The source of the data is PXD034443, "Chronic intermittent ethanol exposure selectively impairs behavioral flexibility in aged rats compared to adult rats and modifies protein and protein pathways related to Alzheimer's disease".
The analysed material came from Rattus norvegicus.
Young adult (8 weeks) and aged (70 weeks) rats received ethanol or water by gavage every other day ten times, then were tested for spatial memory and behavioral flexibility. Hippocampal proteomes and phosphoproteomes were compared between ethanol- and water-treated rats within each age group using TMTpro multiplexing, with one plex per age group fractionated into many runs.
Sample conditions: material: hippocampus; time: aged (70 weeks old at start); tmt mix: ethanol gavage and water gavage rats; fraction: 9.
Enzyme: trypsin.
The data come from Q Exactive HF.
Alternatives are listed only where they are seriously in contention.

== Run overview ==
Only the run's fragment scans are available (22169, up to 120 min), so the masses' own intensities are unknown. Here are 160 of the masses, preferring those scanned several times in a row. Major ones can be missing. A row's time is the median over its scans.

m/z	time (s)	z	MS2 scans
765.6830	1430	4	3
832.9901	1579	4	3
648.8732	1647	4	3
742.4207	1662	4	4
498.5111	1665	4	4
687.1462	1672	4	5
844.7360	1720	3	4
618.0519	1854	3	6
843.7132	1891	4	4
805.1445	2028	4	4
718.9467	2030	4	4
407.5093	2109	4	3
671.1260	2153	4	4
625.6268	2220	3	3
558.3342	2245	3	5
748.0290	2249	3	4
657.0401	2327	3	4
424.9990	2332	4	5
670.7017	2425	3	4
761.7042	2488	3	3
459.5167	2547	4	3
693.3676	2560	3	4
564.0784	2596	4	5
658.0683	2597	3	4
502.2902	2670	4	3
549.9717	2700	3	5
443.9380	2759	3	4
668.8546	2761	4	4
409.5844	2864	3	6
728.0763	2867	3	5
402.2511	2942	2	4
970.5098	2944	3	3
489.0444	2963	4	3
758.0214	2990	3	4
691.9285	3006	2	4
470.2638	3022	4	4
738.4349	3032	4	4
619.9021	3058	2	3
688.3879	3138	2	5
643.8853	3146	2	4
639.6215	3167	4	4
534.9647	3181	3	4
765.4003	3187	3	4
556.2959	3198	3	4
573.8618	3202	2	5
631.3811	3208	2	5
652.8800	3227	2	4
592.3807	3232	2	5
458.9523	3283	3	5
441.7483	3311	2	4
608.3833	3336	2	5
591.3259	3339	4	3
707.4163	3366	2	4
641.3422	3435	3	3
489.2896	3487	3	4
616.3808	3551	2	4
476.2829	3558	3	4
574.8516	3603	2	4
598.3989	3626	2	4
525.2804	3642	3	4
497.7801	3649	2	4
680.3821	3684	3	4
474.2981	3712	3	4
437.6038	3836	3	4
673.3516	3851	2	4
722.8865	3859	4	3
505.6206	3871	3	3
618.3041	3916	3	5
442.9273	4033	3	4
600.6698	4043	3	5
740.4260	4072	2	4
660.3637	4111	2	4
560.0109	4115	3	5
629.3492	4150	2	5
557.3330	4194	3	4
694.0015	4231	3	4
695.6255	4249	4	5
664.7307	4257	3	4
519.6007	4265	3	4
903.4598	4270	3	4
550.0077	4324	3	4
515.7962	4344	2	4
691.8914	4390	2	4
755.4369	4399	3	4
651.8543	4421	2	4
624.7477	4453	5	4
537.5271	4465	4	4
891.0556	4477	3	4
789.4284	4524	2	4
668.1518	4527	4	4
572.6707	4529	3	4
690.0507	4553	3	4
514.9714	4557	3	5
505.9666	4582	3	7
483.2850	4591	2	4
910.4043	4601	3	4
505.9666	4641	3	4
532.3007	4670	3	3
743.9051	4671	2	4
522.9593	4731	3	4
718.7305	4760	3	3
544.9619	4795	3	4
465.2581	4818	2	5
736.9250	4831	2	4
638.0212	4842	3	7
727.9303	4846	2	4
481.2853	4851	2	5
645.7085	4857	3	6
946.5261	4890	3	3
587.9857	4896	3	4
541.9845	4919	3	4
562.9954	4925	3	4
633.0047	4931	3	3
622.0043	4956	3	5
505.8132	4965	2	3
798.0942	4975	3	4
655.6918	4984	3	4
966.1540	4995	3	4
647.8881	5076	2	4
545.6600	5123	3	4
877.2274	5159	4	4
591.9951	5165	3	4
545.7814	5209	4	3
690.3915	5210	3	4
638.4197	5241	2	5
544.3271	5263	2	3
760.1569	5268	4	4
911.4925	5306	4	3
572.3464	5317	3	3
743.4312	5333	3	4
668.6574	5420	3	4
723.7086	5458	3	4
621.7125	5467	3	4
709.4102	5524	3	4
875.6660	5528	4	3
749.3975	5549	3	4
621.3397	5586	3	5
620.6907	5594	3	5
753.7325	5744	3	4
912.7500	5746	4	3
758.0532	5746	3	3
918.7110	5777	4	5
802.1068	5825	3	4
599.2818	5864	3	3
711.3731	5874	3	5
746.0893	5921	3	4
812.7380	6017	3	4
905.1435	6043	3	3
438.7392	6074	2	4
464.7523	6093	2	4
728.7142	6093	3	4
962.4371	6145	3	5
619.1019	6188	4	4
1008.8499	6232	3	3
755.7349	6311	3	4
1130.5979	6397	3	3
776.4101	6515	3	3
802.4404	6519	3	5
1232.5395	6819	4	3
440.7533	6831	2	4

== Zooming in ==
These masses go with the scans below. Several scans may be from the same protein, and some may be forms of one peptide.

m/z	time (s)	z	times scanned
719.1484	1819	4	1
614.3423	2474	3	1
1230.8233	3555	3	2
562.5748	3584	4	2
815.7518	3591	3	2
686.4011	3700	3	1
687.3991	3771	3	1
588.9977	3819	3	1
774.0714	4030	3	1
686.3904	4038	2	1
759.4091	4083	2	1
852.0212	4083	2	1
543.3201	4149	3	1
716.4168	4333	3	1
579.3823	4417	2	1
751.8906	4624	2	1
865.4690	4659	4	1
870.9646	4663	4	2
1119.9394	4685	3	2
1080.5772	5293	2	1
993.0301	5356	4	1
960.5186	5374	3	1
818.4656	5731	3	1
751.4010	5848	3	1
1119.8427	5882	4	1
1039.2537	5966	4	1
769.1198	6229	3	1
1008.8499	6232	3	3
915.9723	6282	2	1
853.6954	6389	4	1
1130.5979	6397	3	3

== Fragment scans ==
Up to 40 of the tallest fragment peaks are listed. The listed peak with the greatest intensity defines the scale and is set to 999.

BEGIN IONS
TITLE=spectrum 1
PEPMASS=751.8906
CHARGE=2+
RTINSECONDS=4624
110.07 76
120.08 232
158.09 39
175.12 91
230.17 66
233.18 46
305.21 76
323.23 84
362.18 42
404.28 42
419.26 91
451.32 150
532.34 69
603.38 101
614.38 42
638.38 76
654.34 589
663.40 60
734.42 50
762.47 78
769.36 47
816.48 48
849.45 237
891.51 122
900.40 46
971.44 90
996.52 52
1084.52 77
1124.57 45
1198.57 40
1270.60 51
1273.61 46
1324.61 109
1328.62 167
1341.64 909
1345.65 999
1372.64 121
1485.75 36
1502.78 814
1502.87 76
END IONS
Peak labels:
- y_1 +R, 175.12
- y_5, 654.34
- y_6 +D, 769.36
- y_7 +M, 900.40
- y_8 +A, 971.44
- y_9 +L, 1084.52
- b_1 +[TMTpro]-N, 419.26
- b_2 +L, 532.34
- b_3 +A, 603.38
- b_4 +M, 734.42
- b_5 +D, 849.45
- b_6 +F, 996.52
- b_7 +Q, 1124.57
- y_1-NH3, 158.09
- y_3-NH3, 362.18
- precursor, 1502.78
- imm. F, 120.08
- tag ion, 305.21
Ranking:
#1 [TMTpro]-NLAMDFQFGR	almost certain, 99%
Source protein: Osmosensitive cation channel TMEM63C (Tmem63c, D3ZNF5)

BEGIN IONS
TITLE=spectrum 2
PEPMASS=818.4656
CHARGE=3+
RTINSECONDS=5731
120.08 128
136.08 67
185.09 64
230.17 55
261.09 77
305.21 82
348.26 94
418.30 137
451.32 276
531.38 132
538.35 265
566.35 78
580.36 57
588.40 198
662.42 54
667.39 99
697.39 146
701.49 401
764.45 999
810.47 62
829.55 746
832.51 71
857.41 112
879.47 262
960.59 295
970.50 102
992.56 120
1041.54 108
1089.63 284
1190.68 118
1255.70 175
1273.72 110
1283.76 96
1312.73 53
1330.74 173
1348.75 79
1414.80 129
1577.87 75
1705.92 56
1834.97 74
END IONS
Peak labels:
- y_1 +K[TMTpro], 451.32
- y_2 +S, 538.35
- y_3 +E, 667.39
- y_4 +P, 764.45
- y_5 +D, 879.47
- y_6 +L, 992.56
- b_1 +[TMTpro]-L, 418.30
- b_2 +I, 531.38
- b_3 +G, 588.40
- b_4 +L, 701.49
- b_5 +Q, 829.55
- b_6 +M, 960.59
- b_7 +E, 1089.63
- b_8 +T, 1190.68
- b_10 +TG, 1348.75
- b_9-H2O, 1273.72
- b_10-H2O, 1330.74
- internal ME, 261.09
- tag ion, 305.21
Ranking:
#1 [TMTpro]-LIGLQMETTGLLDPESK[TMTpro]	almost certain, 99%
Source protein: Microtubule-actin crosslinking factor 1 (Macf1, M9MMM9)
Probable second peptide in the scan: [TMTpro]-SGTFC[Carbamidomethyl]LADTC[Carbamidomethyl]LLLMDK[TMTpro], 3+, precursor 818.43. Ions: y_2 566.35, b_4 697.39, y_4 810.47, b_5 857.41, b_6 970.50, b_7 1041.54

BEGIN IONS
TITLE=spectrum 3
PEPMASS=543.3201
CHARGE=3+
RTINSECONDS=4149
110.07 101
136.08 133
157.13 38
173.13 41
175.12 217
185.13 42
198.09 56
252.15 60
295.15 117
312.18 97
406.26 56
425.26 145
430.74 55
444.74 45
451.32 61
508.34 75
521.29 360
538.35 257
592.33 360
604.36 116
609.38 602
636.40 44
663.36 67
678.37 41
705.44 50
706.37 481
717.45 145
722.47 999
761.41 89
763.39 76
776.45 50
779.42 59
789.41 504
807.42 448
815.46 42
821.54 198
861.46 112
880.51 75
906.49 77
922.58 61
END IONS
Peak labels:
- y_1 +R, 175.12
- y_2 +H, 312.18
- y_3 +I, 425.26
- y_4 +L, 538.35
- y_5 +A, 609.38
- y_6 +L, 722.47
- y_7 +V, 821.54
- y_8 +T, 922.58
- b_1 +[TMTpro]-T, 406.26
- b_2 +D, 521.29
- b_3 +A, 592.33
- b_4 +N, 706.37
- b_5 +T, 807.42
- b_6 +V, 906.49
- y_2-NH3, 295.15
- y_6-NH3, 705.44
- b_5-H2O, 789.41
- a_4, 678.37
- a_5, 779.42
- internal LA-CO, 157.13
- internal LA, 185.13
- imm. H, 110.07
Ranking:
#1 [TMTpro]-TDANTVLALIHR	almost certain, 99%
Source protein: Transmembrane protein 151A (Tmem151a, M0RAG0)

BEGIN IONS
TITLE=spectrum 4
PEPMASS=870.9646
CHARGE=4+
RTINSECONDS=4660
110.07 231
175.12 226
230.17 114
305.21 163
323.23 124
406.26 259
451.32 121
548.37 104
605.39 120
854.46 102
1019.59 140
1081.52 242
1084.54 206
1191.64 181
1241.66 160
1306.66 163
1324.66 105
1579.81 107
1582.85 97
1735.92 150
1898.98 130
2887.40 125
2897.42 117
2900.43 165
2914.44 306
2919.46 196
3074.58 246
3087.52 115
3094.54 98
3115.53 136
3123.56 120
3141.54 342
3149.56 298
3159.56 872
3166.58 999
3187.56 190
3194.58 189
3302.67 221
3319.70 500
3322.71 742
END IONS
Peak labels:
- y_1 +K[TMTpro], 451.32
- y_2 +P, 548.37
- y_3 +G, 605.39
- y_12, 1582.85
- b_1 +[TMTpro]-T, 406.26
- b_13, 1735.92
- b_14 +Y, 1898.98
- tag ion, 305.21
Ranking:
#1 [TMTpro]-TPPQRPAPQGC[Carbamidomethyl]LQYILDC[Carbamidomethyl]NGIAVGPK[TMTpro] with a sodium ion in place of a proton (+21.982 Da) (unlocalised)	about even, 40%
Source protein: Synapsin-2 (Syn2, A6IKY0), if the peptide is right

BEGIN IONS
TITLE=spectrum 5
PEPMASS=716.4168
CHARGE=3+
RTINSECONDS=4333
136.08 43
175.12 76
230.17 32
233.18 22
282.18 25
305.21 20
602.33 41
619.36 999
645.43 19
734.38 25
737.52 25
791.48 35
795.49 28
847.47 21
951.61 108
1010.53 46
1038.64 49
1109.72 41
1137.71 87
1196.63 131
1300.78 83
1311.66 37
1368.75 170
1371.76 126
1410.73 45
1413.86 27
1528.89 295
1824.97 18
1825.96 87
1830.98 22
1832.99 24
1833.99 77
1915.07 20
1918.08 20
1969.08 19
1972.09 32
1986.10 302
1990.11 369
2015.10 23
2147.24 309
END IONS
Peak labels:
- y_1 +R, 175.12
- y_5, 619.36
- y_6 +D, 734.38
- y_7 +L, 847.47
- y_8 +Y, 1010.53
- y_10 +SV, 1196.63
- y_11 +D, 1311.66
- y_12 +V, 1410.73
- b_1 +[TMTpro]-K[TMTpro], 737.52
- b_3 +VD, 951.61
- b_4 +S, 1038.64
- b_5 +V, 1137.71
- b_6 +Y, 1300.78
- b_7 +L, 1413.86
- b_8 +D, 1528.89
- y_5-NH3, 602.33
- a_5, 1109.72
- precursor, 2147.24
- internal PLA, 282.18
- imm. Y, 136.08
- tag ion, 305.21
Ranking:
#1 [TMTpro]-K[TMTpro]VDSVYLDPLAYR	almost certain, 99%
Source protein: Gasdermin E (Gsdme, F1MAG0)

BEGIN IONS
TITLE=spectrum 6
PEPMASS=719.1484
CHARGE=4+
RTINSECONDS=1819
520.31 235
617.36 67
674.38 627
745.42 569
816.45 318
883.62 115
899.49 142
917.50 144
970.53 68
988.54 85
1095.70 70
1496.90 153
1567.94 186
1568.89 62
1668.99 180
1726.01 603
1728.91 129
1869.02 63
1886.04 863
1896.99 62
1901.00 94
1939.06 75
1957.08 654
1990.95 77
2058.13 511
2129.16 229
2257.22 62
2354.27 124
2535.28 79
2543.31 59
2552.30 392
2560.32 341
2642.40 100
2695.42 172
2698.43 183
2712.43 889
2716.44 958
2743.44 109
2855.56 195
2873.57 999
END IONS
Peak labels:
- y_2 +K[TMTpro]K[TMTpro], 883.62
- y_4 +PD, 1095.70
- y_8, 1496.90
- y_9 +A, 1567.94
- y_10 +T, 1668.99
- y_11 +G, 1726.01
- y_12 +C[Carbamidomethyl], 1886.04
- y_13 +A, 1957.08
- y_14 +T, 2058.13
- y_15 +A, 2129.16
- y_17 +GA, 2257.22
- y_18 +P, 2354.27
- b_3 +[TMTpro]-GTG, 520.31
- b_4 +P, 617.36
- b_5 +G, 674.38
- b_6 +A, 745.42
- b_7 +A, 816.45
- b_8 +T, 917.50
- b_9 +A, 988.54
- b_19, 1990.95
- y_12-NH3, 1869.02
- y_13-H2O, 1939.06
- b_8-H2O, 899.49
- b_9-H2O, 970.53
- precursor, 2873.57
Ranking:
#1 [TMTpro]-GTGPGAATAC[Carbamidomethyl]GTASSARPDK[TMTpro]K[TMTpro]	almost certain, 99%
Source protein: Microtubule crosslinking factor 2 (Mtcl2, A0A8I5ZZ05)

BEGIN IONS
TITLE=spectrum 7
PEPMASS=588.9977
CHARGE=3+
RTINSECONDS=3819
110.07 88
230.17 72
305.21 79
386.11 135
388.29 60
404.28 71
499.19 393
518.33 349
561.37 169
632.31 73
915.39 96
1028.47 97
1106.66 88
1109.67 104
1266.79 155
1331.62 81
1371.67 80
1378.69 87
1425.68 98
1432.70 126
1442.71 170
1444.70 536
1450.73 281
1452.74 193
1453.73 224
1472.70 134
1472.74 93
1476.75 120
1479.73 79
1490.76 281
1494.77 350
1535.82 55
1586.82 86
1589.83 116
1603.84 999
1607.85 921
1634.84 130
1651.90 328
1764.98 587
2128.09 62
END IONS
Peak labels: no ion series assigned
Ranking: unidentified

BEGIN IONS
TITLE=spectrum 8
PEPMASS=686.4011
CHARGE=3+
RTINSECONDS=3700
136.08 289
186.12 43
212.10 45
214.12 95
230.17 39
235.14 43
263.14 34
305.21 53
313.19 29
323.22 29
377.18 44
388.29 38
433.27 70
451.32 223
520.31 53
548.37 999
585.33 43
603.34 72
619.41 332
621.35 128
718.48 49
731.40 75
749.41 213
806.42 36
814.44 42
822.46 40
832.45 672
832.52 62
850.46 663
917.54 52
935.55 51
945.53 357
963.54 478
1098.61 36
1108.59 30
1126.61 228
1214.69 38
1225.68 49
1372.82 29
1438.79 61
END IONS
Peak labels:
- y_1 +K[TMTpro], 451.32
- y_2 +P, 548.37
- y_3 +A, 619.41
- y_4 +V, 718.48
- y_5 +N, 832.52
- b_1 +[TMTpro]-Q, 433.27
- b_2 +S, 520.31
- b_3 +T, 621.35
- b_4 +Q, 749.41
- b_5 +T, 850.46
- b_6 +L, 963.54
- b_7 +Y, 1126.61
- b_8 +V, 1225.68
- b_10 +NV, 1438.79
- b_3-H2O, 603.34
- b_4-H2O, 731.40
- b_5-H2O, 832.45
- b_6-H2O, 945.53
- b_7-H2O, 1108.59
- a_5, 822.46
- a_6, 935.55
- a_7, 1098.61
- internal VN-CO, 186.12
- internal VN, 214.12
- internal YV-CO, 235.14
- internal YV, 263.14
- internal VNV, 313.19
- internal YVN, 377.18
- imm. Y, 136.08
- tag ion, 305.21
Ranking:
#1 [TMTpro]-QSTQTLYVNVAPK[TMTpro]	almost certain, 99%
Source protein: Vascular cell adhesion protein 1 (Vcam1, P29534)

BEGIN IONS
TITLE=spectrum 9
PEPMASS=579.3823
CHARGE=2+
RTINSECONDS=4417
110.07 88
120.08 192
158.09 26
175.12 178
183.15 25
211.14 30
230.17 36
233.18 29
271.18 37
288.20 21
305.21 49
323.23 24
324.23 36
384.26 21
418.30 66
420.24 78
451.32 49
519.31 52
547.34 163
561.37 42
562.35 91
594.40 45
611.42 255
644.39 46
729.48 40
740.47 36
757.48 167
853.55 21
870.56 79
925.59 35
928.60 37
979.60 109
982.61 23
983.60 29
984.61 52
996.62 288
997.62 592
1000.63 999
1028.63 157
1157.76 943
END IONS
Peak labels:
- y_1 +R, 175.12
- y_2 +L, 288.20
- y_5 +PII, 611.42
- y_6 +E, 740.47
- b_1 +[TMTpro]-L, 418.30
- b_2 +E, 547.34
- b_3 +P, 644.39
- b_4 +I, 757.48
- b_5 +I, 870.56
- y_1-NH3, 158.09
- y_2-NH3, 271.18
- y_3-NH3, 384.26
- y_5-NH3, 594.40
- a_4, 729.48
- precursor, 1157.76
- internal PII, 324.23
- tag ion, 305.21
Ranking:
#1 [TMTpro]-LEPIILR	more likely than not, 75%
#2 [TMTpro]-LEPLILR	less likely, 10%
#3 [TMTpro]-LEPLLLR	less likely, 10%
Source protein: Neuronal cell adhesion molecule (Nrcam, P97686)

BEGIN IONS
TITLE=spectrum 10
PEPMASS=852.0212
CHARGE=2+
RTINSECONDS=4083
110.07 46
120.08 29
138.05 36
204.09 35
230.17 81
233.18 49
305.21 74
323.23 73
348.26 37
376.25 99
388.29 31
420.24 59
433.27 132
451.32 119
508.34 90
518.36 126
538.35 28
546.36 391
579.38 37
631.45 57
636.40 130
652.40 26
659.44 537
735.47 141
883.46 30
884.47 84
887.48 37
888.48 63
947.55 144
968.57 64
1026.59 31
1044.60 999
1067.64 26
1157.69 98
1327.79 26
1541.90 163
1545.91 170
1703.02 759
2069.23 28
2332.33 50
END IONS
Peak labels:
- y_1 +K[TMTpro], 451.32
- y_2 +G, 508.34
- y_3 +A, 579.38
- y_4 +G, 636.40
- y_5 +V, 735.47
- y_7 +PD, 947.55
- y_8 +P, 1044.60
- y_9 +L, 1157.69
- y_11 +GI, 1327.79
- b_1 +[TMTpro]-A, 376.25
- b_2 +G, 433.27
- b_3 +I, 546.36
- b_4 +L, 659.44
- b_7 +PPD, 968.57
- b_8 +V, 1067.64
- y_8-H2O, 1026.59
- a_1, 348.26
- a_3, 518.36
- a_4, 631.45
- tag ion, 305.21
Ranking:
#1 [TMTpro]-AGILPPDVGAGK[TMTpro]	almost certain, 99%
Source protein: Neuronal cell adhesion molecule (Nrcam, P97686)

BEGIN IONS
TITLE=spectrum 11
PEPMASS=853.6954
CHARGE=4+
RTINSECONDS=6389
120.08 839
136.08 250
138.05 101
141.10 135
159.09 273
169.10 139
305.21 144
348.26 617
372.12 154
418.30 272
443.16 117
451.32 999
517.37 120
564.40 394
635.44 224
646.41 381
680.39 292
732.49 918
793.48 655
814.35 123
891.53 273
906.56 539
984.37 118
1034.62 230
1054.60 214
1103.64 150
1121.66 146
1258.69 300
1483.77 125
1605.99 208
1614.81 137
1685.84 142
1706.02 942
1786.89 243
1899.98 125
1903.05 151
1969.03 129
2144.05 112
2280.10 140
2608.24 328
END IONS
Peak labels:
- y_1 +K[TMTpro], 451.32
- y_2 +L, 564.40
- y_3 +A, 635.44
- y_4 +P, 732.49
- y_12, 1483.77
- y_13 +M, 1614.81
- y_14 +A, 1685.84
- y_15 +T, 1786.89
- y_16 +I, 1899.98
- y_18 +DE, 2144.05
- b_1 +[TMTpro]-I, 418.30
- b_2 +V, 517.37
- b_3 +E, 646.41
- b_4 +F, 793.48
- b_5 +L, 906.56
- b_6 +Q, 1034.62
- b_7 +S, 1121.66
- b_7-H2O, 1103.64
- internal AP-CO, 141.10
- internal AP, 169.10
- imm. F, 120.08
- tag ion, 305.21
Ranking:
#1 [TMTpro]-IVEFLQSFDEITAMTGDGVNDAPALK[TMTpro] with a sodium ion in place of a proton (+21.982 Da) (unlocalised)	highly likely, 90%
Source protein: Sarcoplasmic/endoplasmic reticulum calcium ATPase 2 (Atp2a2, P11507)

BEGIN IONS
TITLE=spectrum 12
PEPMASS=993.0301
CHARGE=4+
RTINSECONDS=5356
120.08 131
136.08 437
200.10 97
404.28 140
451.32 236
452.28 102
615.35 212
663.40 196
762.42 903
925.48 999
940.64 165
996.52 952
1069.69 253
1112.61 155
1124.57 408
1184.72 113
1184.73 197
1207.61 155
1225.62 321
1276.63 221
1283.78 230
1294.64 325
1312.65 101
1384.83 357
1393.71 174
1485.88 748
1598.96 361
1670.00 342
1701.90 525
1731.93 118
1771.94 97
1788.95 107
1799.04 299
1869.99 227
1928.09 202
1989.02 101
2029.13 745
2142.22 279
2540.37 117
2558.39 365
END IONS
Peak labels:
- y_1 +K[TMTpro], 451.32
- y_3 +GK[TMTpro], 940.64
- y_4 +E, 1069.69
- y_5 +D, 1184.72
- y_6 +V, 1283.78
- y_7 +T, 1384.83
- y_8 +T, 1485.88
- y_9 +I, 1598.96
- y_10 +A, 1670.00
- y_11 +E, 1799.04
- y_12 +E, 1928.09
- y_13 +T, 2029.13
- y_14 +I, 2142.22
- y_19, 2558.39
- b_1 +[TMTpro]-F, 452.28
- b_2 +Y, 615.35
- b_3 +F, 762.42
- b_4 +Y, 925.48
- b_5 +A, 996.52
- b_6 +Q, 1124.57
- b_7 +T, 1225.62
- b_8 +S, 1312.65
- y_19-H2O, 2540.37
- b_7-H2O, 1207.61
- b_8-H2O, 1294.64
- b_9-H2O, 1393.71
- internal AQ, 200.10
- imm. F, 120.08
- imm. Y, 136.08
Ranking:
#1 [TMTpro]-FYFYAQTSVGSGSQITEEAITTVDEGK[TMTpro]K[TMTpro]	almost certain, 99%
Source protein: Neuronal cell adhesion molecule (Nrcam, P97686)

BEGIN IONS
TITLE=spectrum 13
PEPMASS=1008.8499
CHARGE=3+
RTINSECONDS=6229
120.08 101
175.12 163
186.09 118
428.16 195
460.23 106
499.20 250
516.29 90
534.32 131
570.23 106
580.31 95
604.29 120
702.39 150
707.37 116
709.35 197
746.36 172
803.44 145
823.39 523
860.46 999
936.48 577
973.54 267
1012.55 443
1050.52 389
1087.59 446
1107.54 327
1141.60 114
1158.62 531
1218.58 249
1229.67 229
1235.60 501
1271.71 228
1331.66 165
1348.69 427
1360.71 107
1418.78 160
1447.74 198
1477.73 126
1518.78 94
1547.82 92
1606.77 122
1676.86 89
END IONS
Peak labels:
- y_1 +R, 175.12
- y_4 +QNV, 516.29
- y_6 +SV, 702.39
- y_7 +T, 803.44
- y_8 +G, 860.46
- y_9 +I, 973.54
- y_10 +N, 1087.59
- y_11 +A, 1158.62
- y_12 +L, 1271.71
- y_13 +F, 1418.78
- y_14 +E, 1547.82
- y_15 +E, 1676.86
- b_3 +[TMTpro]-MGS, 580.31
- b_4 +E, 709.35
- b_5 +N, 823.39
- b_6 +L, 936.48
- b_7 +N, 1050.52
- b_8 +G, 1107.54
- b_9 +Q, 1235.60
- b_10 +L, 1348.69
- b_11 +E, 1477.73
- b_12 +E, 1606.77
- y_11-NH3, 1141.60
- b_9-NH3, 1218.58
- b_10-NH3, 1331.66
- internal GQ, 186.09
- imm. F, 120.08
Ranking:
#1 [TMTpro]-MGSENLNGQLEEFLANIGTSVQNVR	almost certain, 99%
Source protein: Adaptor protein, phosphotyrosine interacting with PH domain and leucine zipper 1 (Appl1, A0ABK0M7T7)

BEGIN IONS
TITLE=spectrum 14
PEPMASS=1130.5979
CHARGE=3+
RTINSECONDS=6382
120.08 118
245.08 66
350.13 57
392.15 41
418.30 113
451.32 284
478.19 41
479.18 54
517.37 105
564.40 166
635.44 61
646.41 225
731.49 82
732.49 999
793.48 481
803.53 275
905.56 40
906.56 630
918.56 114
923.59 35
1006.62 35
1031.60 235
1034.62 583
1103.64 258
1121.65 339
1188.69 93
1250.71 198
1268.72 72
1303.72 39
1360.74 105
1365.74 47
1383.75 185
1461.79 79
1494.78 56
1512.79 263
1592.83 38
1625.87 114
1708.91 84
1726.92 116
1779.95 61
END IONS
Against scan 11, the neutral mass is about 21.98 Da lighter. Shared peaks include that scan's b_4, b_5, b_6, b_7, y_1, y_2, y_3 and y_4. Shifted by that mass: that scan's y_12 to 1461.79, y_13 to 1592.83.
Peak labels:
- y_1 +K[TMTpro], 451.32
- y_2 +L, 564.40
- y_3 +A, 635.44
- y_4 +P, 732.49
- y_5 +A, 803.53
- y_6 +D, 918.56
- y_9 +GVN, 1188.69
- y_10 +D, 1303.72
- y_11 +G, 1360.74
- y_12 +T, 1461.79
- y_13 +M, 1592.83
- b_1 +[TMTpro]-I, 418.30
- b_2 +V, 517.37
- b_3 +E, 646.41
- b_4 +F, 793.48
- b_5 +L, 906.56
- b_6 +Q, 1034.62
- b_7 +S, 1121.65
- b_8 +F, 1268.72
- b_9 +D, 1383.75
- b_10 +E, 1512.79
- b_11 +I, 1625.87
- b_12 +T, 1726.92
- b_7-H2O, 1103.64
- b_8-H2O, 1250.71
- b_9-H2O, 1365.74
- b_10-H2O, 1494.78
- b_12-H2O, 1708.91
- b_13-H2O, 1779.95
- a_6, 1006.62
- internal DE, 245.08
- internal SFD, 350.13
- internal FDE, 392.15
- internal QSFD, 478.19
- internal SFDE, 479.18
- imm. F, 120.08
Ranking:
#1 [TMTpro]-IVEFLQSFDEITAMTGDGVNDAPALK[TMTpro]	almost certain, 99%
Source protein: Sarcoplasmic/endoplasmic reticulum calcium ATPase 2 (Atp2a2, P11507)

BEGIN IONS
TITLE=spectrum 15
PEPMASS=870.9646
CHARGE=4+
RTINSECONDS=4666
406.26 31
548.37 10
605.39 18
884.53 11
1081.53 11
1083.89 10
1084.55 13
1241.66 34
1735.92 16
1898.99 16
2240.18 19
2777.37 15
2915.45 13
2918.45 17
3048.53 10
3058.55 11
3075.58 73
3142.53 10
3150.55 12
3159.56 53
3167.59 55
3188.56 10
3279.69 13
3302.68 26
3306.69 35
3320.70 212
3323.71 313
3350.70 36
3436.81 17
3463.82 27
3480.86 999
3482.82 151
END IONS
Peak labels: no ion series assigned
Ranking: no peptide assigned

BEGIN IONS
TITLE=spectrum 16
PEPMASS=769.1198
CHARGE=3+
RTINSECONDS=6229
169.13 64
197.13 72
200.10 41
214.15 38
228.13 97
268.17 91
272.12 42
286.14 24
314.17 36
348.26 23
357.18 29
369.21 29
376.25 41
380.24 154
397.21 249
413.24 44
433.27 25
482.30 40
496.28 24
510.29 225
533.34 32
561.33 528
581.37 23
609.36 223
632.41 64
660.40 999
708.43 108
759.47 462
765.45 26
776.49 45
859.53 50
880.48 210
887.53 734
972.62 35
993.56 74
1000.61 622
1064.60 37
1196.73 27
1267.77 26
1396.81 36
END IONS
Peak labels: no ion series assigned
Ranking: no peptide assigned

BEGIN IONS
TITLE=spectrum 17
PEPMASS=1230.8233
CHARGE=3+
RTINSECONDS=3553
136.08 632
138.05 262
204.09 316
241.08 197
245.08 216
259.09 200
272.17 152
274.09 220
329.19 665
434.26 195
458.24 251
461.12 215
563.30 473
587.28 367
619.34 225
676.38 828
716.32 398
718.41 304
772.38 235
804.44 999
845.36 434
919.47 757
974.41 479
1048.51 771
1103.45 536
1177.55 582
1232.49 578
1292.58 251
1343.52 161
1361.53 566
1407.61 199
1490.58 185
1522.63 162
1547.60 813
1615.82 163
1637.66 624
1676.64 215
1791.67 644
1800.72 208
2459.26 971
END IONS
Peak labels:
- y_2 +PR, 272.17
- y_3 +G, 329.19
- y_4 +E, 458.24
- y_5 +E, 587.28
- y_6 +E, 716.32
- y_7 +E, 845.36
- y_8 +E, 974.41
- y_9 +E, 1103.45
- y_10 +E, 1232.49
- y_11 +E, 1361.53
- y_12 +E, 1490.58
- y_13 +G, 1547.60
- y_14 +E, 1676.64
- y_15 +D, 1791.67
- b_1 +[TMTpro]-E, 434.26
- b_2 +E, 563.30
- b_3 +I, 676.38
- b_4 +Q, 804.44
- b_5 +D, 919.47
- b_6 +E, 1048.51
- b_7 +E, 1177.55
- b_8 +D, 1292.58
- b_9 +D, 1407.61
- b_10 +D, 1522.63
- b_11 +D, 1637.66
- b_12 +Y, 1800.72
- y_11-H2O, 1343.52
- internal EE-H2O, 241.08
- internal DE, 245.08
- internal EE, 259.09
- internal DDDD, 461.12
- imm. Y, 136.08
Ranking:
#1 [TMTpro]-EEIQDEEDDDDYVDEGEEEEEEEEEGPR	almost certain, 99%
Source protein: Acidic leucine-rich nuclear phosphoprotein 32 family member E (Anp32e, Q5XIE0)

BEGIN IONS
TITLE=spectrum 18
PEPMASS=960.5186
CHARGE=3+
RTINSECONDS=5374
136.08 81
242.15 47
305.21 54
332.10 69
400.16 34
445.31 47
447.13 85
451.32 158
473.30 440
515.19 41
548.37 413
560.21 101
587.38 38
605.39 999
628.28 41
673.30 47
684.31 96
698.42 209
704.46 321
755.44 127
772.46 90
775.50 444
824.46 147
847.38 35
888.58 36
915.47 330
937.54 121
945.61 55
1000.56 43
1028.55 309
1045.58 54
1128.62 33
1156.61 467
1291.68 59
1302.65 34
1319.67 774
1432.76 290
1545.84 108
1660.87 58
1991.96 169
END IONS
Peak labels:
- y_1 +K[TMTpro], 451.32
- y_2 +P, 548.37
- y_3 +G, 605.39
- y_4 +V, 704.46
- y_5 +A, 775.50
- y_6 +I, 888.58
- y_7 +G, 945.61
- b_2 +[TMTpro]-PA, 473.30
- b_4 +PQ, 698.42
- b_5 +G, 755.44
- b_6 +C[Carbamidomethyl], 915.47
- b_7 +L, 1028.55
- b_8 +Q, 1156.61
- b_9 +Y, 1319.67
- b_10 +I, 1432.76
- b_11 +L, 1545.84
- b_12 +D, 1660.87
- b_15 +C[Carbamidomethyl]NG, 1991.96
- y_3-H2O, 587.38
- b_9-NH3, 1302.65
- a_2, 445.31
- a_7, 1000.56
- a_8, 1128.62
- a_9, 1291.68
- internal LQ, 242.15
- internal C[Carbamidomethyl]NG, 332.10
- internal DC[Carbamidomethyl]NG, 447.13
- internal PQGC[Carbamidomethyl]LQ, 684.31
- imm. Y, 136.08
- tag ion, 305.21
Ranking:
#1 [TMTpro]-PAPQGC[Carbamidomethyl]LQYILDC[Carbamidomethyl]NGIAVGPK[TMTpro]	almost certain, 99%
Source protein: Synapsin-2 (Syn2, A6IKY0)

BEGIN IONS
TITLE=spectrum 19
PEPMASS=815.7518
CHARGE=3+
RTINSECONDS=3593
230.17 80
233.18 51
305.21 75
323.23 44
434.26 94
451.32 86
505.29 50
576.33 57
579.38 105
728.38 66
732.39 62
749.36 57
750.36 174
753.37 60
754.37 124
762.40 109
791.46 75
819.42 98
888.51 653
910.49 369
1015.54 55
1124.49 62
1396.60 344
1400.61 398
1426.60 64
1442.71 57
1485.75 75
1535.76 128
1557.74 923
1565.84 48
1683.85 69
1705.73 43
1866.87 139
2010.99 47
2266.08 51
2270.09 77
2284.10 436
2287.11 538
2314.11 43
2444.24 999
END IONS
Peak labels:
- y_1 +K[TMTpro], 451.32
- y_2 +Q, 579.38
- y_4 +PD, 791.46
- y_5 +P, 888.51
- y_12, 1683.85
- b_1 +[TMTpro]-E, 434.26
- b_2 +A, 505.29
- b_3 +A, 576.33
- b_5 +GE, 762.40
- b_6 +G, 819.42
- b_8 +PV, 1015.54
- b_11 +LYE[Cation:Na], 1442.71
- b_12 +D, 1557.74
- b_15 +PPD, 1866.87
- tag ion, 305.21
Ranking:
#1 [TMTpro]-EAAGEGPVLYEDPPDQK[TMTpro] and a sodium ion in place of a proton (+21.982 Da), position not fixed by the fragments	highly likely, 90%
Source protein: DNA repair nuclease/redox regulator APEX1 (Apex1, P43138)

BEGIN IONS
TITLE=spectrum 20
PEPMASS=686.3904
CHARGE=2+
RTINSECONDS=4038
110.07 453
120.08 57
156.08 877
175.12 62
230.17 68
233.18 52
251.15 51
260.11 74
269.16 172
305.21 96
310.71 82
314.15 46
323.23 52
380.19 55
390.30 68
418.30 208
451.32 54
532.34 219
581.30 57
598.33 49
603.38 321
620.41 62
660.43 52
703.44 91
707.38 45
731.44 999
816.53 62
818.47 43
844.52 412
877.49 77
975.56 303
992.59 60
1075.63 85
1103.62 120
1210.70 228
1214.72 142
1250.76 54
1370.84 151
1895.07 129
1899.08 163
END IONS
Peak labels:
- b_1 +[TMTpro]-L, 418.30
- b_2 +N, 532.34
- b_3 +A, 603.38
- b_4 +Q, 731.44
- b_5 +I, 844.52
- a_1, 390.30
- a_4, 703.44
- a_5, 816.53
- internal IH, 251.15
- internal NAQ, 314.15
- imm. H, 110.07
- tag ion, 305.21
Ranking:
#1 [TMTpro]-LNAQIHMAAV	highly likely, 85%
#2 [TMTpro]-LNAQIMHAAV	less likely, 10%
Source protein: Osmosensitive cation channel TMEM63C (Tmem63c, D3ZNF5)

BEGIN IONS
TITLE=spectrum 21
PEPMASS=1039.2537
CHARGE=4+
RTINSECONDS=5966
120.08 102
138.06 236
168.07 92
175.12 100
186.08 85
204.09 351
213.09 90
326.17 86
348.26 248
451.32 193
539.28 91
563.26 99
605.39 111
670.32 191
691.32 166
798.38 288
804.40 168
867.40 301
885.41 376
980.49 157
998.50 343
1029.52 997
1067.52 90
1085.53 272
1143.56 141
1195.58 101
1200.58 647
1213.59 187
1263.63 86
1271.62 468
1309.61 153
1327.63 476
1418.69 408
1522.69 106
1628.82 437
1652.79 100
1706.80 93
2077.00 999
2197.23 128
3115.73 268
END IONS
Peak labels:
- y_1 +R, 175.12
- y_4 +EQM, 563.26
- y_5 +Q, 691.32
- y_6 +L, 804.40
- y_8 +PQ, 1029.52
- y_9 +N, 1143.56
- y_10 +G, 1200.58
- y_11 +A, 1271.62
- y_12 +F, 1418.69
- y_14 +PL, 1628.82
- b_2 +[TMTpro]-SM[Oxidation], 539.28
- b_3 +M, 670.32
- b_4 +Q, 798.38
- b_5 +S, 885.41
- b_6 +L, 998.50
- b_7 +S, 1085.53
- b_8 +Q, 1213.59
- b_9 +N, 1327.63
- b_12 +PDL, 1652.79
- b_5-H2O, 867.40
- b_6-H2O, 980.49
- b_7-H2O, 1067.52
- b_8-H2O, 1195.58
- b_9-CH4SO, 1263.63
- b_11-NH3, 1522.69
- b_13-NH3, 1706.80
- internal PD, 213.09
- internal PDL, 326.17
- imm. F, 120.08
Ranking:
#1 [TMTpro]-SM[Oxidation]MQSLSQNPDLAAQMMLNNPLFAGNPQLQEQMR	highly likely, 95%
#2 [TMTpro]-SMM[Oxidation]QSLSQNPDLAAQMMLNNPLFAGNPQLQEQMR	less likely, 5%
Source protein: Ubiquilin-1 (Ubqln1, Q9JJP9)

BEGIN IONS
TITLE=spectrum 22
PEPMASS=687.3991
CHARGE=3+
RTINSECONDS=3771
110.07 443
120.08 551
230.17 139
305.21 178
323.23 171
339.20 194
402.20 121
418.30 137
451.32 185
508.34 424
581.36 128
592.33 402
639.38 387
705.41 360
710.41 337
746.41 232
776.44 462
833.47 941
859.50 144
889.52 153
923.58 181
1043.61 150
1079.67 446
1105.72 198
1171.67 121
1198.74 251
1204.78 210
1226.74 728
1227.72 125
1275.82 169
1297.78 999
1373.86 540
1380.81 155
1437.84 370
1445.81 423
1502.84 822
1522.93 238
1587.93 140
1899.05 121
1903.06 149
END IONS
Peak labels:
- y_1 +K[TMTpro], 451.32
- y_2 +G, 508.34
- y_3 +M, 639.38
- y_4 +H, 776.44
- y_5 +L, 889.52
- y_8 +PLQ, 1227.72
- b_3 +[TMTpro]-ASE, 592.33
- b_4 +I, 705.41
- b_5 +Q, 833.47
- b_7 +PL, 1043.61
- b_8 +Q, 1171.67
- internal IQP, 339.20
- imm. H, 110.07
- tag ion, 305.21
Ranking:
#1 [TMTpro]-ASEIQPLQLHMGK[TMTpro]	almost certain, 99%
Source protein: Major facilitator superfamily domain-containing protein 6 (Mfsd6, A0A8I6ALE1)

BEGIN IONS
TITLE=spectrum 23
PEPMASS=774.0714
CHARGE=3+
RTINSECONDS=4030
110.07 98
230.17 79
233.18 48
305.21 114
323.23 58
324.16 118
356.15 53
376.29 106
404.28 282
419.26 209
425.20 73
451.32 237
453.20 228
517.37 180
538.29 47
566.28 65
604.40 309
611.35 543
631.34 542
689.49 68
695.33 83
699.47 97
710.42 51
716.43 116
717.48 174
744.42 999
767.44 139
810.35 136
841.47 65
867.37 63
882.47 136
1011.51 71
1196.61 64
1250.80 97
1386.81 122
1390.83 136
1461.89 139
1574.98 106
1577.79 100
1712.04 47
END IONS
Peak labels:
- y_1 +K[TMTpro], 451.32
- y_2 +C[Carbamidomethyl], 611.35
- y_3 +V, 710.42
- y_4 +G, 767.44
- y_5 +D, 882.47
- y_6 +E, 1011.51
- b_1 +[TMTpro]-N, 419.26
- b_3 +PD, 631.34
- b_4 +L, 744.42
- b_5 +P, 841.47
- b_8 +PEE, 1196.61
- a_4, 716.43
- internal PPE, 324.16
- internal PEE, 356.15
- internal PPEE, 453.20
- internal PPEEL, 566.28
- internal PPEELE, 695.33
- tag ion, 305.21
Ranking:
#1 [TMTpro]-NPDLPPEELEDGVC[Carbamidomethyl]K[TMTpro]	almost certain, 99%
Source protein: Diacylglycerol kinase iota (Dgki, F1MAB7)

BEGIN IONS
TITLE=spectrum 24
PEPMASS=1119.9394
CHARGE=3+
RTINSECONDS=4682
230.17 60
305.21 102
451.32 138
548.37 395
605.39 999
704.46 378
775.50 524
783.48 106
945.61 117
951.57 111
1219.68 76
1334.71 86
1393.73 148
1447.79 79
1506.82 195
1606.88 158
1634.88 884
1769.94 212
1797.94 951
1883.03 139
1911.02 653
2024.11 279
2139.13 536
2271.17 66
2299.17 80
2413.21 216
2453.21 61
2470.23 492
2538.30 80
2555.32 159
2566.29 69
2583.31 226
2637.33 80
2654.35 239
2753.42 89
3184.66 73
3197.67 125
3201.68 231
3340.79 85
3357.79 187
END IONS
Compared with scan 18, this peptide measures about 478.26 Da heavier. The peaks in common include scan 18's y_1, y_2, y_3, y_4, y_5 and y_7. Shifted by that mass: that scan's b_2 to 951.57 (b_6 here), b_6 to 1393.73 (b_10 here), b_7 to 1506.82 (b_11 here), b_8 to 1634.88 (b_12 here), b_9 to 1797.94 (b_13 here).
Peak labels:
- y_1 +K[TMTpro], 451.32
- y_2 +P, 548.37
- y_3 +G, 605.39
- y_4 +V, 704.46
- y_5 +A, 775.50
- y_7 +GI, 945.61
- y_9 +C[Carbamidomethyl]N, 1219.68
- y_10 +D, 1334.71
- y_11 +L, 1447.79
- b_4, 783.48
- b_6 +PA, 951.57
- b_10, 1393.73
- b_11 +L, 1506.82
- b_12 +Q, 1634.88
- b_13 +Y, 1797.94
- b_14 +I, 1911.02
- b_15 +L, 2024.11
- b_16 +D, 2139.13
- b_17 +C[Carbamidomethyl], 2299.17
- b_18 +N, 2413.21
- b_19 +G, 2470.23
- b_20 +I, 2583.31
- b_21 +A, 2654.35
- b_22 +V, 2753.42
- b_19-NH3, 2453.21
- b_20-NH3, 2566.29
- b_21-NH3, 2637.33
- a_12, 1606.88
- a_13, 1769.94
- a_14, 1883.03
- a_17, 2271.17
- a_20, 2555.32
- precursor, 3357.79
- tag ion, 305.21
Ranking:
#1 [TMTpro]-PPQRPAPQGC[Carbamidomethyl]LQYILDC[Carbamidomethyl]NGIAVGPK[TMTpro]	almost certain, 99%
Source protein: Synapsin-2 (Syn2, A6IKY0)

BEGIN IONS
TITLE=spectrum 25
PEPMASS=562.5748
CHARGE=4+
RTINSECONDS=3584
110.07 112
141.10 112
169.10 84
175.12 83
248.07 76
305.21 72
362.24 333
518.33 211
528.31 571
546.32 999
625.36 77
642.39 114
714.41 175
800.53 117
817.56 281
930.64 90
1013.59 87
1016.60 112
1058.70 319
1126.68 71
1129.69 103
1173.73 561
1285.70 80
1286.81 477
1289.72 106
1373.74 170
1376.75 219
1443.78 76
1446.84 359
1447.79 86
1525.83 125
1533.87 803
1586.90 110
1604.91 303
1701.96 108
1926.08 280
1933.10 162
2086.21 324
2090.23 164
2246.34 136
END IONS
Peak labels:
- y_1 +R, 175.12
- y_4 +PIK[TMTpro], 817.56
- y_5 +L, 930.64
- y_6 +Q, 1058.70
- y_7 +D, 1173.73
- y_8 +I, 1286.81
- y_9 +C[Carbamidomethyl], 1446.84
- y_10 +S, 1533.87
- y_11 +A, 1604.91
- y_12 +P, 1701.96
- b_1 +[TMTpro]-G, 362.24
- b_3 +PS, 546.32
- b_5 +PA, 714.41
- y_4-NH3, 800.53
- y_11-H2O, 1586.90
- b_3-H2O, 528.31
- b_4-H2O, 625.36
- a_3, 518.33
- internal PA-CO, 141.10
- internal PA, 169.10
- internal SC[Carbamidomethyl], 248.07
- tag ion, 305.21
Ranking:
#1 [TMTpro]-GPSPASC[Carbamidomethyl]IDQLPIK[TMTpro]R	almost certain, 99%
Source protein: Synaptotagmin-11 (Syt11, O08835)

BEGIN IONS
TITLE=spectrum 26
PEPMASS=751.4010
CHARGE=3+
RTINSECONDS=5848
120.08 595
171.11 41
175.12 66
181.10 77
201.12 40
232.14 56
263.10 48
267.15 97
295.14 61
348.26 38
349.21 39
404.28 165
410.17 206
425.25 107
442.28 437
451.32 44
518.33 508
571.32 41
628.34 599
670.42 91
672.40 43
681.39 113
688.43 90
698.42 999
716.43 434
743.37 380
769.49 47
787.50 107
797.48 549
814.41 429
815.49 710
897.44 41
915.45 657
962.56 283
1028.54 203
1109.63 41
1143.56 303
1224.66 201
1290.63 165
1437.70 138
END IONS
Peak labels:
- y_1 +R, 175.12
- y_2 +G, 232.14
- y_4 +PL, 442.28
- y_5 +E, 571.32
- y_6 +G, 628.34
- y_7 +D, 743.37
- y_8 +A, 814.41
- y_9 +T, 915.45
- y_10 +I, 1028.54
- y_11 +D, 1143.56
- y_12 +F, 1290.63
- y_13 +F, 1437.70
- b_1 +[TMTpro]-V, 404.28
- b_2 +N, 518.33
- b_4 +PT, 716.43
- b_5 +V, 815.49
- b_6 +F, 962.56
- b_7 +F, 1109.63
- b_8 +D, 1224.66
- y_4-NH3, 425.25
- y_9-H2O, 897.44
- b_4-H2O, 698.42
- b_5-H2O, 797.48
- a_4, 688.43
- a_5, 787.50
- internal LG, 171.11
- internal TV, 201.12
- internal FD, 263.10
- internal FF-CO, 267.15
- internal FF, 295.14
- internal FFD, 410.17
- imm. F, 120.08
Ranking:
#1 [TMTpro]-VNPTVFFDITADGEPLGR	almost certain, 99%
Source protein: Peptidyl-prolyl cis-trans isomerase A (Ppia, P10111)

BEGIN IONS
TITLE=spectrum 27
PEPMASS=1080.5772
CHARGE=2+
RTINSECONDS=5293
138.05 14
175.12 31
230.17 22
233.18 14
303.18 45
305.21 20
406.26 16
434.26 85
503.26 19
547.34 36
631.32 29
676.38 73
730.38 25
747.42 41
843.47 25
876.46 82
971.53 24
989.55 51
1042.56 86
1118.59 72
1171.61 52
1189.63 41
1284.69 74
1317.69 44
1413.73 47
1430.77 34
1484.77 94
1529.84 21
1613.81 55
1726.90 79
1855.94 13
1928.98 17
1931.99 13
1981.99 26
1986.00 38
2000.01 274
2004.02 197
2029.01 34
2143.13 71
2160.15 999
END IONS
Peak labels:
- y_1 +R, 175.12
- y_2 +Q, 303.18
- y_4 +AE, 503.26
- y_5 +Q, 631.32
- y_6 +V, 730.38
- y_7 +L, 843.47
- y_8 +Q, 971.53
- y_9 +A, 1042.56
- y_10 +E, 1171.61
- y_11 +L, 1284.69
- y_12 +E, 1413.73
- y_13 +A, 1484.77
- y_14 +E, 1613.81
- y_15 +L, 1726.90
- b_1 +[TMTpro]-E, 434.26
- b_2 +L, 547.34
- b_3 +E, 676.38
- b_4 +A, 747.42
- b_5 +E, 876.46
- b_6 +L, 989.55
- b_7 +E, 1118.59
- b_8 +A, 1189.63
- b_9 +Q, 1317.69
- b_10 +L, 1430.77
- b_11 +V, 1529.84
- a_1, 406.26
- precursor, 2160.15
- tag ion, 305.21
Ranking:
#1 [TMTpro]-ELEAELEAQLVQAEQR	almost certain, 99%
Source protein: Nuclear distribution protein nudE-like 1 (Ndel1, Q78PB6)

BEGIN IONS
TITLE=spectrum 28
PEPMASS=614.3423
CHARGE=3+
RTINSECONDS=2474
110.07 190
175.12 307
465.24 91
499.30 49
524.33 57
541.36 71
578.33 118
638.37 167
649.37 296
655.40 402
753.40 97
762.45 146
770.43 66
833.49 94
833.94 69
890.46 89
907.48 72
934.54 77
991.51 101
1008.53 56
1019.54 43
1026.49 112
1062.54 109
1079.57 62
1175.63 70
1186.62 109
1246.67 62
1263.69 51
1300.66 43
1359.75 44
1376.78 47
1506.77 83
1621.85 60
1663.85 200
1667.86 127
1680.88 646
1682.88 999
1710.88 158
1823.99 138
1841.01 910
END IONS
Peak labels:
- y_1 +R, 175.12
- y_4 +PLR, 541.36
- y_5 +N, 655.40
- y_6 +D, 770.43
- y_7 +H, 907.48
- y_8 +T, 1008.53
- y_9 +A, 1079.57
- y_11 +AL, 1263.69
- y_12 +L, 1376.78
- b_1 +[TMTpro]-C[Carbamidomethyl], 465.24
- b_2 +L, 578.33
- b_3 +A, 649.37
- b_4 +L, 762.45
- b_5 +A, 833.49
- b_6 +T, 934.54
- b_8 +HD, 1186.62
- b_9 +N, 1300.66
- y_4-NH3, 524.33
- y_5-NH3, 638.37
- y_6-NH3, 753.40
- y_7-NH3, 890.46
- y_8-NH3, 991.51
- y_9-NH3, 1062.54
- y_10-NH3, 1175.63
- y_11-NH3, 1246.67
- y_12-NH3, 1359.75
- precursor, 1841.01
- imm. H, 110.07
Ranking:
#1 [TMTpro]-C[Carbamidomethyl]LALATHDNPLRR	almost certain, 99%
Source protein: Sarcoplasmic/endoplasmic reticulum calcium ATPase 2 (Atp2a2, P11507)

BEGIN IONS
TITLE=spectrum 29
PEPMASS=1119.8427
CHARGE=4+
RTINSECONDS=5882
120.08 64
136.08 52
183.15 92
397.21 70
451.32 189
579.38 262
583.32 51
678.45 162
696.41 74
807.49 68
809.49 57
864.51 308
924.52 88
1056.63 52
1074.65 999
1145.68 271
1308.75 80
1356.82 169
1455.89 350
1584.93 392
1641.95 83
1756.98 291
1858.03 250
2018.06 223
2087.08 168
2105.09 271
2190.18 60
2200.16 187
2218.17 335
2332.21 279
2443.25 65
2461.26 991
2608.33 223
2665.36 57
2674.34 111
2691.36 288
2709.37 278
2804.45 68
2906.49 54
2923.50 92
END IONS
Peak labels:
- y_1 +K[TMTpro], 451.32
- y_2 +Q, 579.38
- y_3 +V, 678.45
- y_4 +E, 807.49
- y_5 +G, 864.51
- y_7 +PI, 1074.65
- y_8 +A, 1145.68
- y_9 +Y, 1308.75
- b_2 +[TMTpro]-MF, 583.32
- b_3 +I, 696.41
- b_4 +L, 809.49
- b_5 +D, 924.52
- b_6 +K[TMTpro], 1356.82
- b_7 +V, 1455.89
- b_8 +E, 1584.93
- b_9 +G, 1641.95
- b_10 +D, 1756.98
- b_11 +T, 1858.03
- b_12 +C[Carbamidomethyl], 2018.06
- b_13 +S, 2105.09
- b_14 +L, 2218.17
- b_15 +N, 2332.21
- b_16 +E, 2461.26
- b_17 +F, 2608.33
- b_18 +T, 2709.37
- b_20 +IT, 2923.50
- y_7-H2O, 1056.63
- b_13-H2O, 2087.08
- b_14-H2O, 2200.16
- b_16-H2O, 2443.25
- b_18-H2O, 2691.36
- b_19-H2O, 2804.45
- b_20-NH3, 2906.49
- a_14, 2190.18
- internal PIGE, 397.21
- imm. F, 120.08
- imm. Y, 136.08
Ranking:
#1 [TMTpro]-MFILDK[TMTpro]VEGDTC[Carbamidomethyl]SLNEFTITGSTYAPIGEVQK[TMTpro]	almost certain, 99%
Source protein: Sarcoplasmic/endoplasmic reticulum calcium ATPase 2 (Atp2a2, P11507)

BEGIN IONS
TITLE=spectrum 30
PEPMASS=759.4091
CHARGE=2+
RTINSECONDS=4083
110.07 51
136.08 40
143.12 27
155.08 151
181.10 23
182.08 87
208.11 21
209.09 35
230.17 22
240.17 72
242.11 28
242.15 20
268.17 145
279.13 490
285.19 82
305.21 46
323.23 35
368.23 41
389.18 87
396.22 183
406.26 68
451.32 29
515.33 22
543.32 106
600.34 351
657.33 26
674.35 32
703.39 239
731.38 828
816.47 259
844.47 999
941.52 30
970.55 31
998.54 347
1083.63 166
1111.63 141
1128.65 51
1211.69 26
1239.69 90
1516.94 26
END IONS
Peak labels:
- y_1 +Y, 182.08
- y_2 +P, 279.13
- y_6, 674.35
- b_1 +[TMTpro]-T, 406.26
- b_2 +H, 543.32
- b_3 +G, 600.34
- b_4 +M, 731.38
- b_5 +L, 844.47
- b_6 +P, 941.52
- b_7 +G, 998.54
- b_8 +L, 1111.63
- b_9 +Q, 1239.69
- y_3-H2O, 389.18
- y_6-NH3, 657.33
- a_2, 515.33
- a_4, 703.39
- a_5, 816.47
- a_7, 970.55
- a_8, 1083.63
- a_9, 1211.69
- internal PG, 155.08
- internal LQ, 242.15
- internal LPG, 268.17
- internal PGLQ, 396.22
- imm. H, 110.07
- imm. Y, 136.08
- tag ion, 305.21
Ranking:
#1 [TMTpro]-THGMLPGLQPY	almost certain, 99%
Source protein: Neuronal cell adhesion molecule (Nrcam, P97686)

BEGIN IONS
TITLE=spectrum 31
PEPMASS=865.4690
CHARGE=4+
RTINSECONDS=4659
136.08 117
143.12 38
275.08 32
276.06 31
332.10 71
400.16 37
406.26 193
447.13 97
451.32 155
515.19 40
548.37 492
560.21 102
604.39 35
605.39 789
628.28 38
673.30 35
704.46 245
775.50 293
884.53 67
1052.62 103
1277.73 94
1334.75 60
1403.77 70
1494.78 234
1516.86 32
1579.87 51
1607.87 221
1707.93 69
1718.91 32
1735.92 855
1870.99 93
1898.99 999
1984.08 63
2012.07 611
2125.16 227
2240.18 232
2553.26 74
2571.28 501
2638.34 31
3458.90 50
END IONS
Against scan 24, this peptide measures about 101.05 Da heavier. The peaks in common include scan 24's y_1, y_2, y_3, y_4 and y_5. Moved by the same mass: scan 24's b_4 to 884.53 (b_5 here), b_6 to 1052.62 (b_7 here), b_10 to 1494.78 (b_11 here), b_11 to 1607.87 (b_12 here), b_12 to 1735.92 (b_13 here).
Peak labels:
- y_1 +K[TMTpro], 451.32
- y_2 +P, 548.37
- y_3 +G, 605.39
- y_4 +V, 704.46
- y_5 +A, 775.50
- b_1 +[TMTpro]-T, 406.26
- b_5, 884.53
- b_7 +PA, 1052.62
- b_9 +PQ, 1277.73
- b_10 +G, 1334.75
- b_11 +C[Carbamidomethyl], 1494.78
- b_12 +L, 1607.87
- b_13 +Q, 1735.92
- b_14 +Y, 1898.99
- b_15 +I, 2012.07
- b_16 +L, 2125.16
- b_17 +D, 2240.18
- b_20 +C[Carbamidomethyl]NG, 2571.28
- b_13-NH3, 1718.91
- b_20-H2O, 2553.26
- a_12, 1579.87
- a_13, 1707.93
- a_14, 1870.99
- a_15, 1984.08
- internal C[Carbamidomethyl]N, 275.08
- internal DC[Carbamidomethyl], 276.06
- internal C[Carbamidomethyl]NG, 332.10
- internal DC[Carbamidomethyl]NG, 447.13
- imm. Y, 136.08
Ranking:
#1 [TMTpro]-TPPQRPAPQGC[Carbamidomethyl]LQYILDC[Carbamidomethyl]NGIAVGPK[TMTpro]	almost certain, 99%
Source protein: Synapsin-2 (Syn2, A6IKY0)

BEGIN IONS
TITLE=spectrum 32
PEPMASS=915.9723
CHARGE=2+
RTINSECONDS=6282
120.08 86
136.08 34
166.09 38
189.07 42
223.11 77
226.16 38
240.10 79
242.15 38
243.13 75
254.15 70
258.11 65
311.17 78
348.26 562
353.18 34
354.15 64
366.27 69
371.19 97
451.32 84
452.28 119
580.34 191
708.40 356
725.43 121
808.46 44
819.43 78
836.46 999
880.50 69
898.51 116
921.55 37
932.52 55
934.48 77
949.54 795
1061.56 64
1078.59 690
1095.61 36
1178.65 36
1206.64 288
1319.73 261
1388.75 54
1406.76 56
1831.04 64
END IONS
Peak labels:
- y_1 +F, 166.09
- y_2 +G, 223.11
- y_3 +M, 354.15
- b_1 +[TMTpro]-F, 452.28
- b_2 +Q, 580.34
- b_3 +Q, 708.40
- b_4 +Q, 836.46
- b_5 +L, 949.54
- b_6 +E, 1078.59
- b_7 +Q, 1206.64
- b_8 +L, 1319.73
- b_9 +S, 1406.76
- b_4-NH3, 819.43
- b_5-NH3, 932.52
- b_6-NH3, 1061.56
- b_9-H2O, 1388.75
- a_4, 808.46
- a_5, 921.55
- a_7, 1178.65
- internal MG, 189.07
- internal EQ-H2O, 240.10
- internal QL, 242.15
- internal LE, 243.13
- internal EQ, 258.11
- internal QLE-H2O, 353.18
- internal QLE, 371.19
- imm. F, 120.08
Ranking:
#1 [TMTpro]-FQQQLEQLSAMGF	almost certain, 99%
Source protein: Ubiquilin-1 (Ubqln1, Q9JJP9)

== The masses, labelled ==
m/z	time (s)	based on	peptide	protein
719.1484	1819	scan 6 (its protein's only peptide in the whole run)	[TMTpro]-GTGPGAATAC[Carbamidomethyl]GTASSARPDK[TMTpro]K[TMTpro]	Mtcl2 (rests on one peptide)
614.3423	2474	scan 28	[TMTpro]-C[Carbamidomethyl]LALATHDNPLRR	Atp2a2
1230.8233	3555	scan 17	[TMTpro]-EEIQDEEDDDDYVDEGEEEEEEEEEGPR	Anp32e
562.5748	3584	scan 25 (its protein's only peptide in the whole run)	[TMTpro]-GPSPASC[Carbamidomethyl]IDQLPIK[TMTpro]R	Syt11 (rests on one peptide)
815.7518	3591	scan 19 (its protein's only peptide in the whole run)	[TMTpro]-EAAGEGPVLYEDPPDQK[TMTpro], carrying a sodium ion in place of a proton (+21.982 Da) at an undetermined site	Apex1 (rests on one peptide)
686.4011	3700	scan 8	[TMTpro]-QSTQTLYVNVAPK[TMTpro]	Vcam1
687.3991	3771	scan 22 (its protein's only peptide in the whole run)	[TMTpro]-ASEIQPLQLHMGK[TMTpro]	Mfsd6 (rests on one peptide)
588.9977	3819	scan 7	unassigned	-
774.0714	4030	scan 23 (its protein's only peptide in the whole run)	[TMTpro]-NPDLPPEELEDGVC[Carbamidomethyl]K[TMTpro]	Dgki (rests on one peptide)
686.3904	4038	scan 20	[TMTpro]-LNAQIHMAAV	Tmem63c
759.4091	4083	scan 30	[TMTpro]-THGMLPGLQPY	Nrcam
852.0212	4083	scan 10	[TMTpro]-AGILPPDVGAGK[TMTpro]	Nrcam
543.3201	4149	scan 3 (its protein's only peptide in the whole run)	[TMTpro]-TDANTVLALIHR	Tmem151a (rests on one peptide)
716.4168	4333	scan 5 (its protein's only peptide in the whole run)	[TMTpro]-K[TMTpro]VDSVYLDPLAYR	Gsdme (rests on one peptide)
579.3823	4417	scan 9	[TMTpro]-LEPIILR (I or L uncertain)	Nrcam
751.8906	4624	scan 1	[TMTpro]-NLAMDFQFGR	Tmem63c
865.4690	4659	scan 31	[TMTpro]-TPPQRPAPQGC[Carbamidomethyl]LQYILDC[Carbamidomethyl]NGIAVGPK[TMTpro]	Syn2
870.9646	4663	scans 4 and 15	[TMTpro]-TPPQRPAPQGC[Carbamidomethyl]LQYILDC[Carbamidomethyl]NGIAVGPK[TMTpro] + a sodium ion in place of a proton (+21.982 Da) (site open) (only a guess)	Syn2, if the peptide is right
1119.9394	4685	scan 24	[TMTpro]-PPQRPAPQGC[Carbamidomethyl]LQYILDC[Carbamidomethyl]NGIAVGPK[TMTpro]	Syn2
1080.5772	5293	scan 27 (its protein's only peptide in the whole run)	[TMTpro]-ELEAELEAQLVQAEQR	Ndel1 (rests on one peptide)
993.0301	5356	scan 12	[TMTpro]-FYFYAQTSVGSGSQITEEAITTVDEGK[TMTpro]K[TMTpro]	Nrcam
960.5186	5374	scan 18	[TMTpro]-PAPQGC[Carbamidomethyl]LQYILDC[Carbamidomethyl]NGIAVGPK[TMTpro]	Syn2
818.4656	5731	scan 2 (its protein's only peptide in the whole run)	[TMTpro]-LIGLQMETTGLLDPESK[TMTpro]	Macf1 (rests on one peptide)
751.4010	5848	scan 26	[TMTpro]-VNPTVFFDITADGEPLGR	Ppia
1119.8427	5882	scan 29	[TMTpro]-MFILDK[TMTpro]VEGDTC[Carbamidomethyl]SLNEFTITGSTYAPIGEVQK[TMTpro]	Atp2a2
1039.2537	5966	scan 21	[TMTpro]-SM[Oxidation]MQSLSQNPDLAAQMMLNNPLFAGNPQLQEQMR (site uncertain)	Ubqln1
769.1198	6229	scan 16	unassigned	-
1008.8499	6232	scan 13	[TMTpro]-MGSENLNGQLEEFLANIGTSVQNVR	Appl1
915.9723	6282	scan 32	[TMTpro]-FQQQLEQLSAMGF	Ubqln1
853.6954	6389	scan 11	[TMTpro]-IVEFLQSFDEITAMTGDGVNDAPALK[TMTpro] + a sodium ion in place of a proton (+21.982 Da) (site open)	Atp2a2
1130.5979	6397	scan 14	[TMTpro]-IVEFLQSFDEITAMTGDGVNDAPALK[TMTpro]	Atp2a2

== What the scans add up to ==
- Scans 1 and 20: 2 peptides of Osmosensitive cation channel TMEM63C (Tmem63c, D3ZNF5). These scans cover residues 587-596 and 646-655 of its 802 residues.
- Scans 9, 10, 12 and 30: 4 peptides of Neuronal cell adhesion molecule (Nrcam, P97686). These scans cover residues 152-158, 911-921 and 1026-1065 of its 1214 residues.
- Scans 11, 14, 28 and 29: 3 peptides of Sarcoplasmic/endoplasmic reticulum calcium ATPase 2 (Atp2a2, P11507). These scans cover residues 366-397, 560-572 and 686-711 of its 1043 residues.
- Scans 18, 24 and 31: 3 peptides of Synapsin-2 (Syn2, A6IKY0). These scans cover residues 449-474 of its 479 residues. Scan 4 may belong here too.
- Scans 21 and 32: 2 peptides of Ubiquilin-1 (Ubqln1, Q9JJP9). These scans cover residues 396-429 and 540-552 of its 582 residues.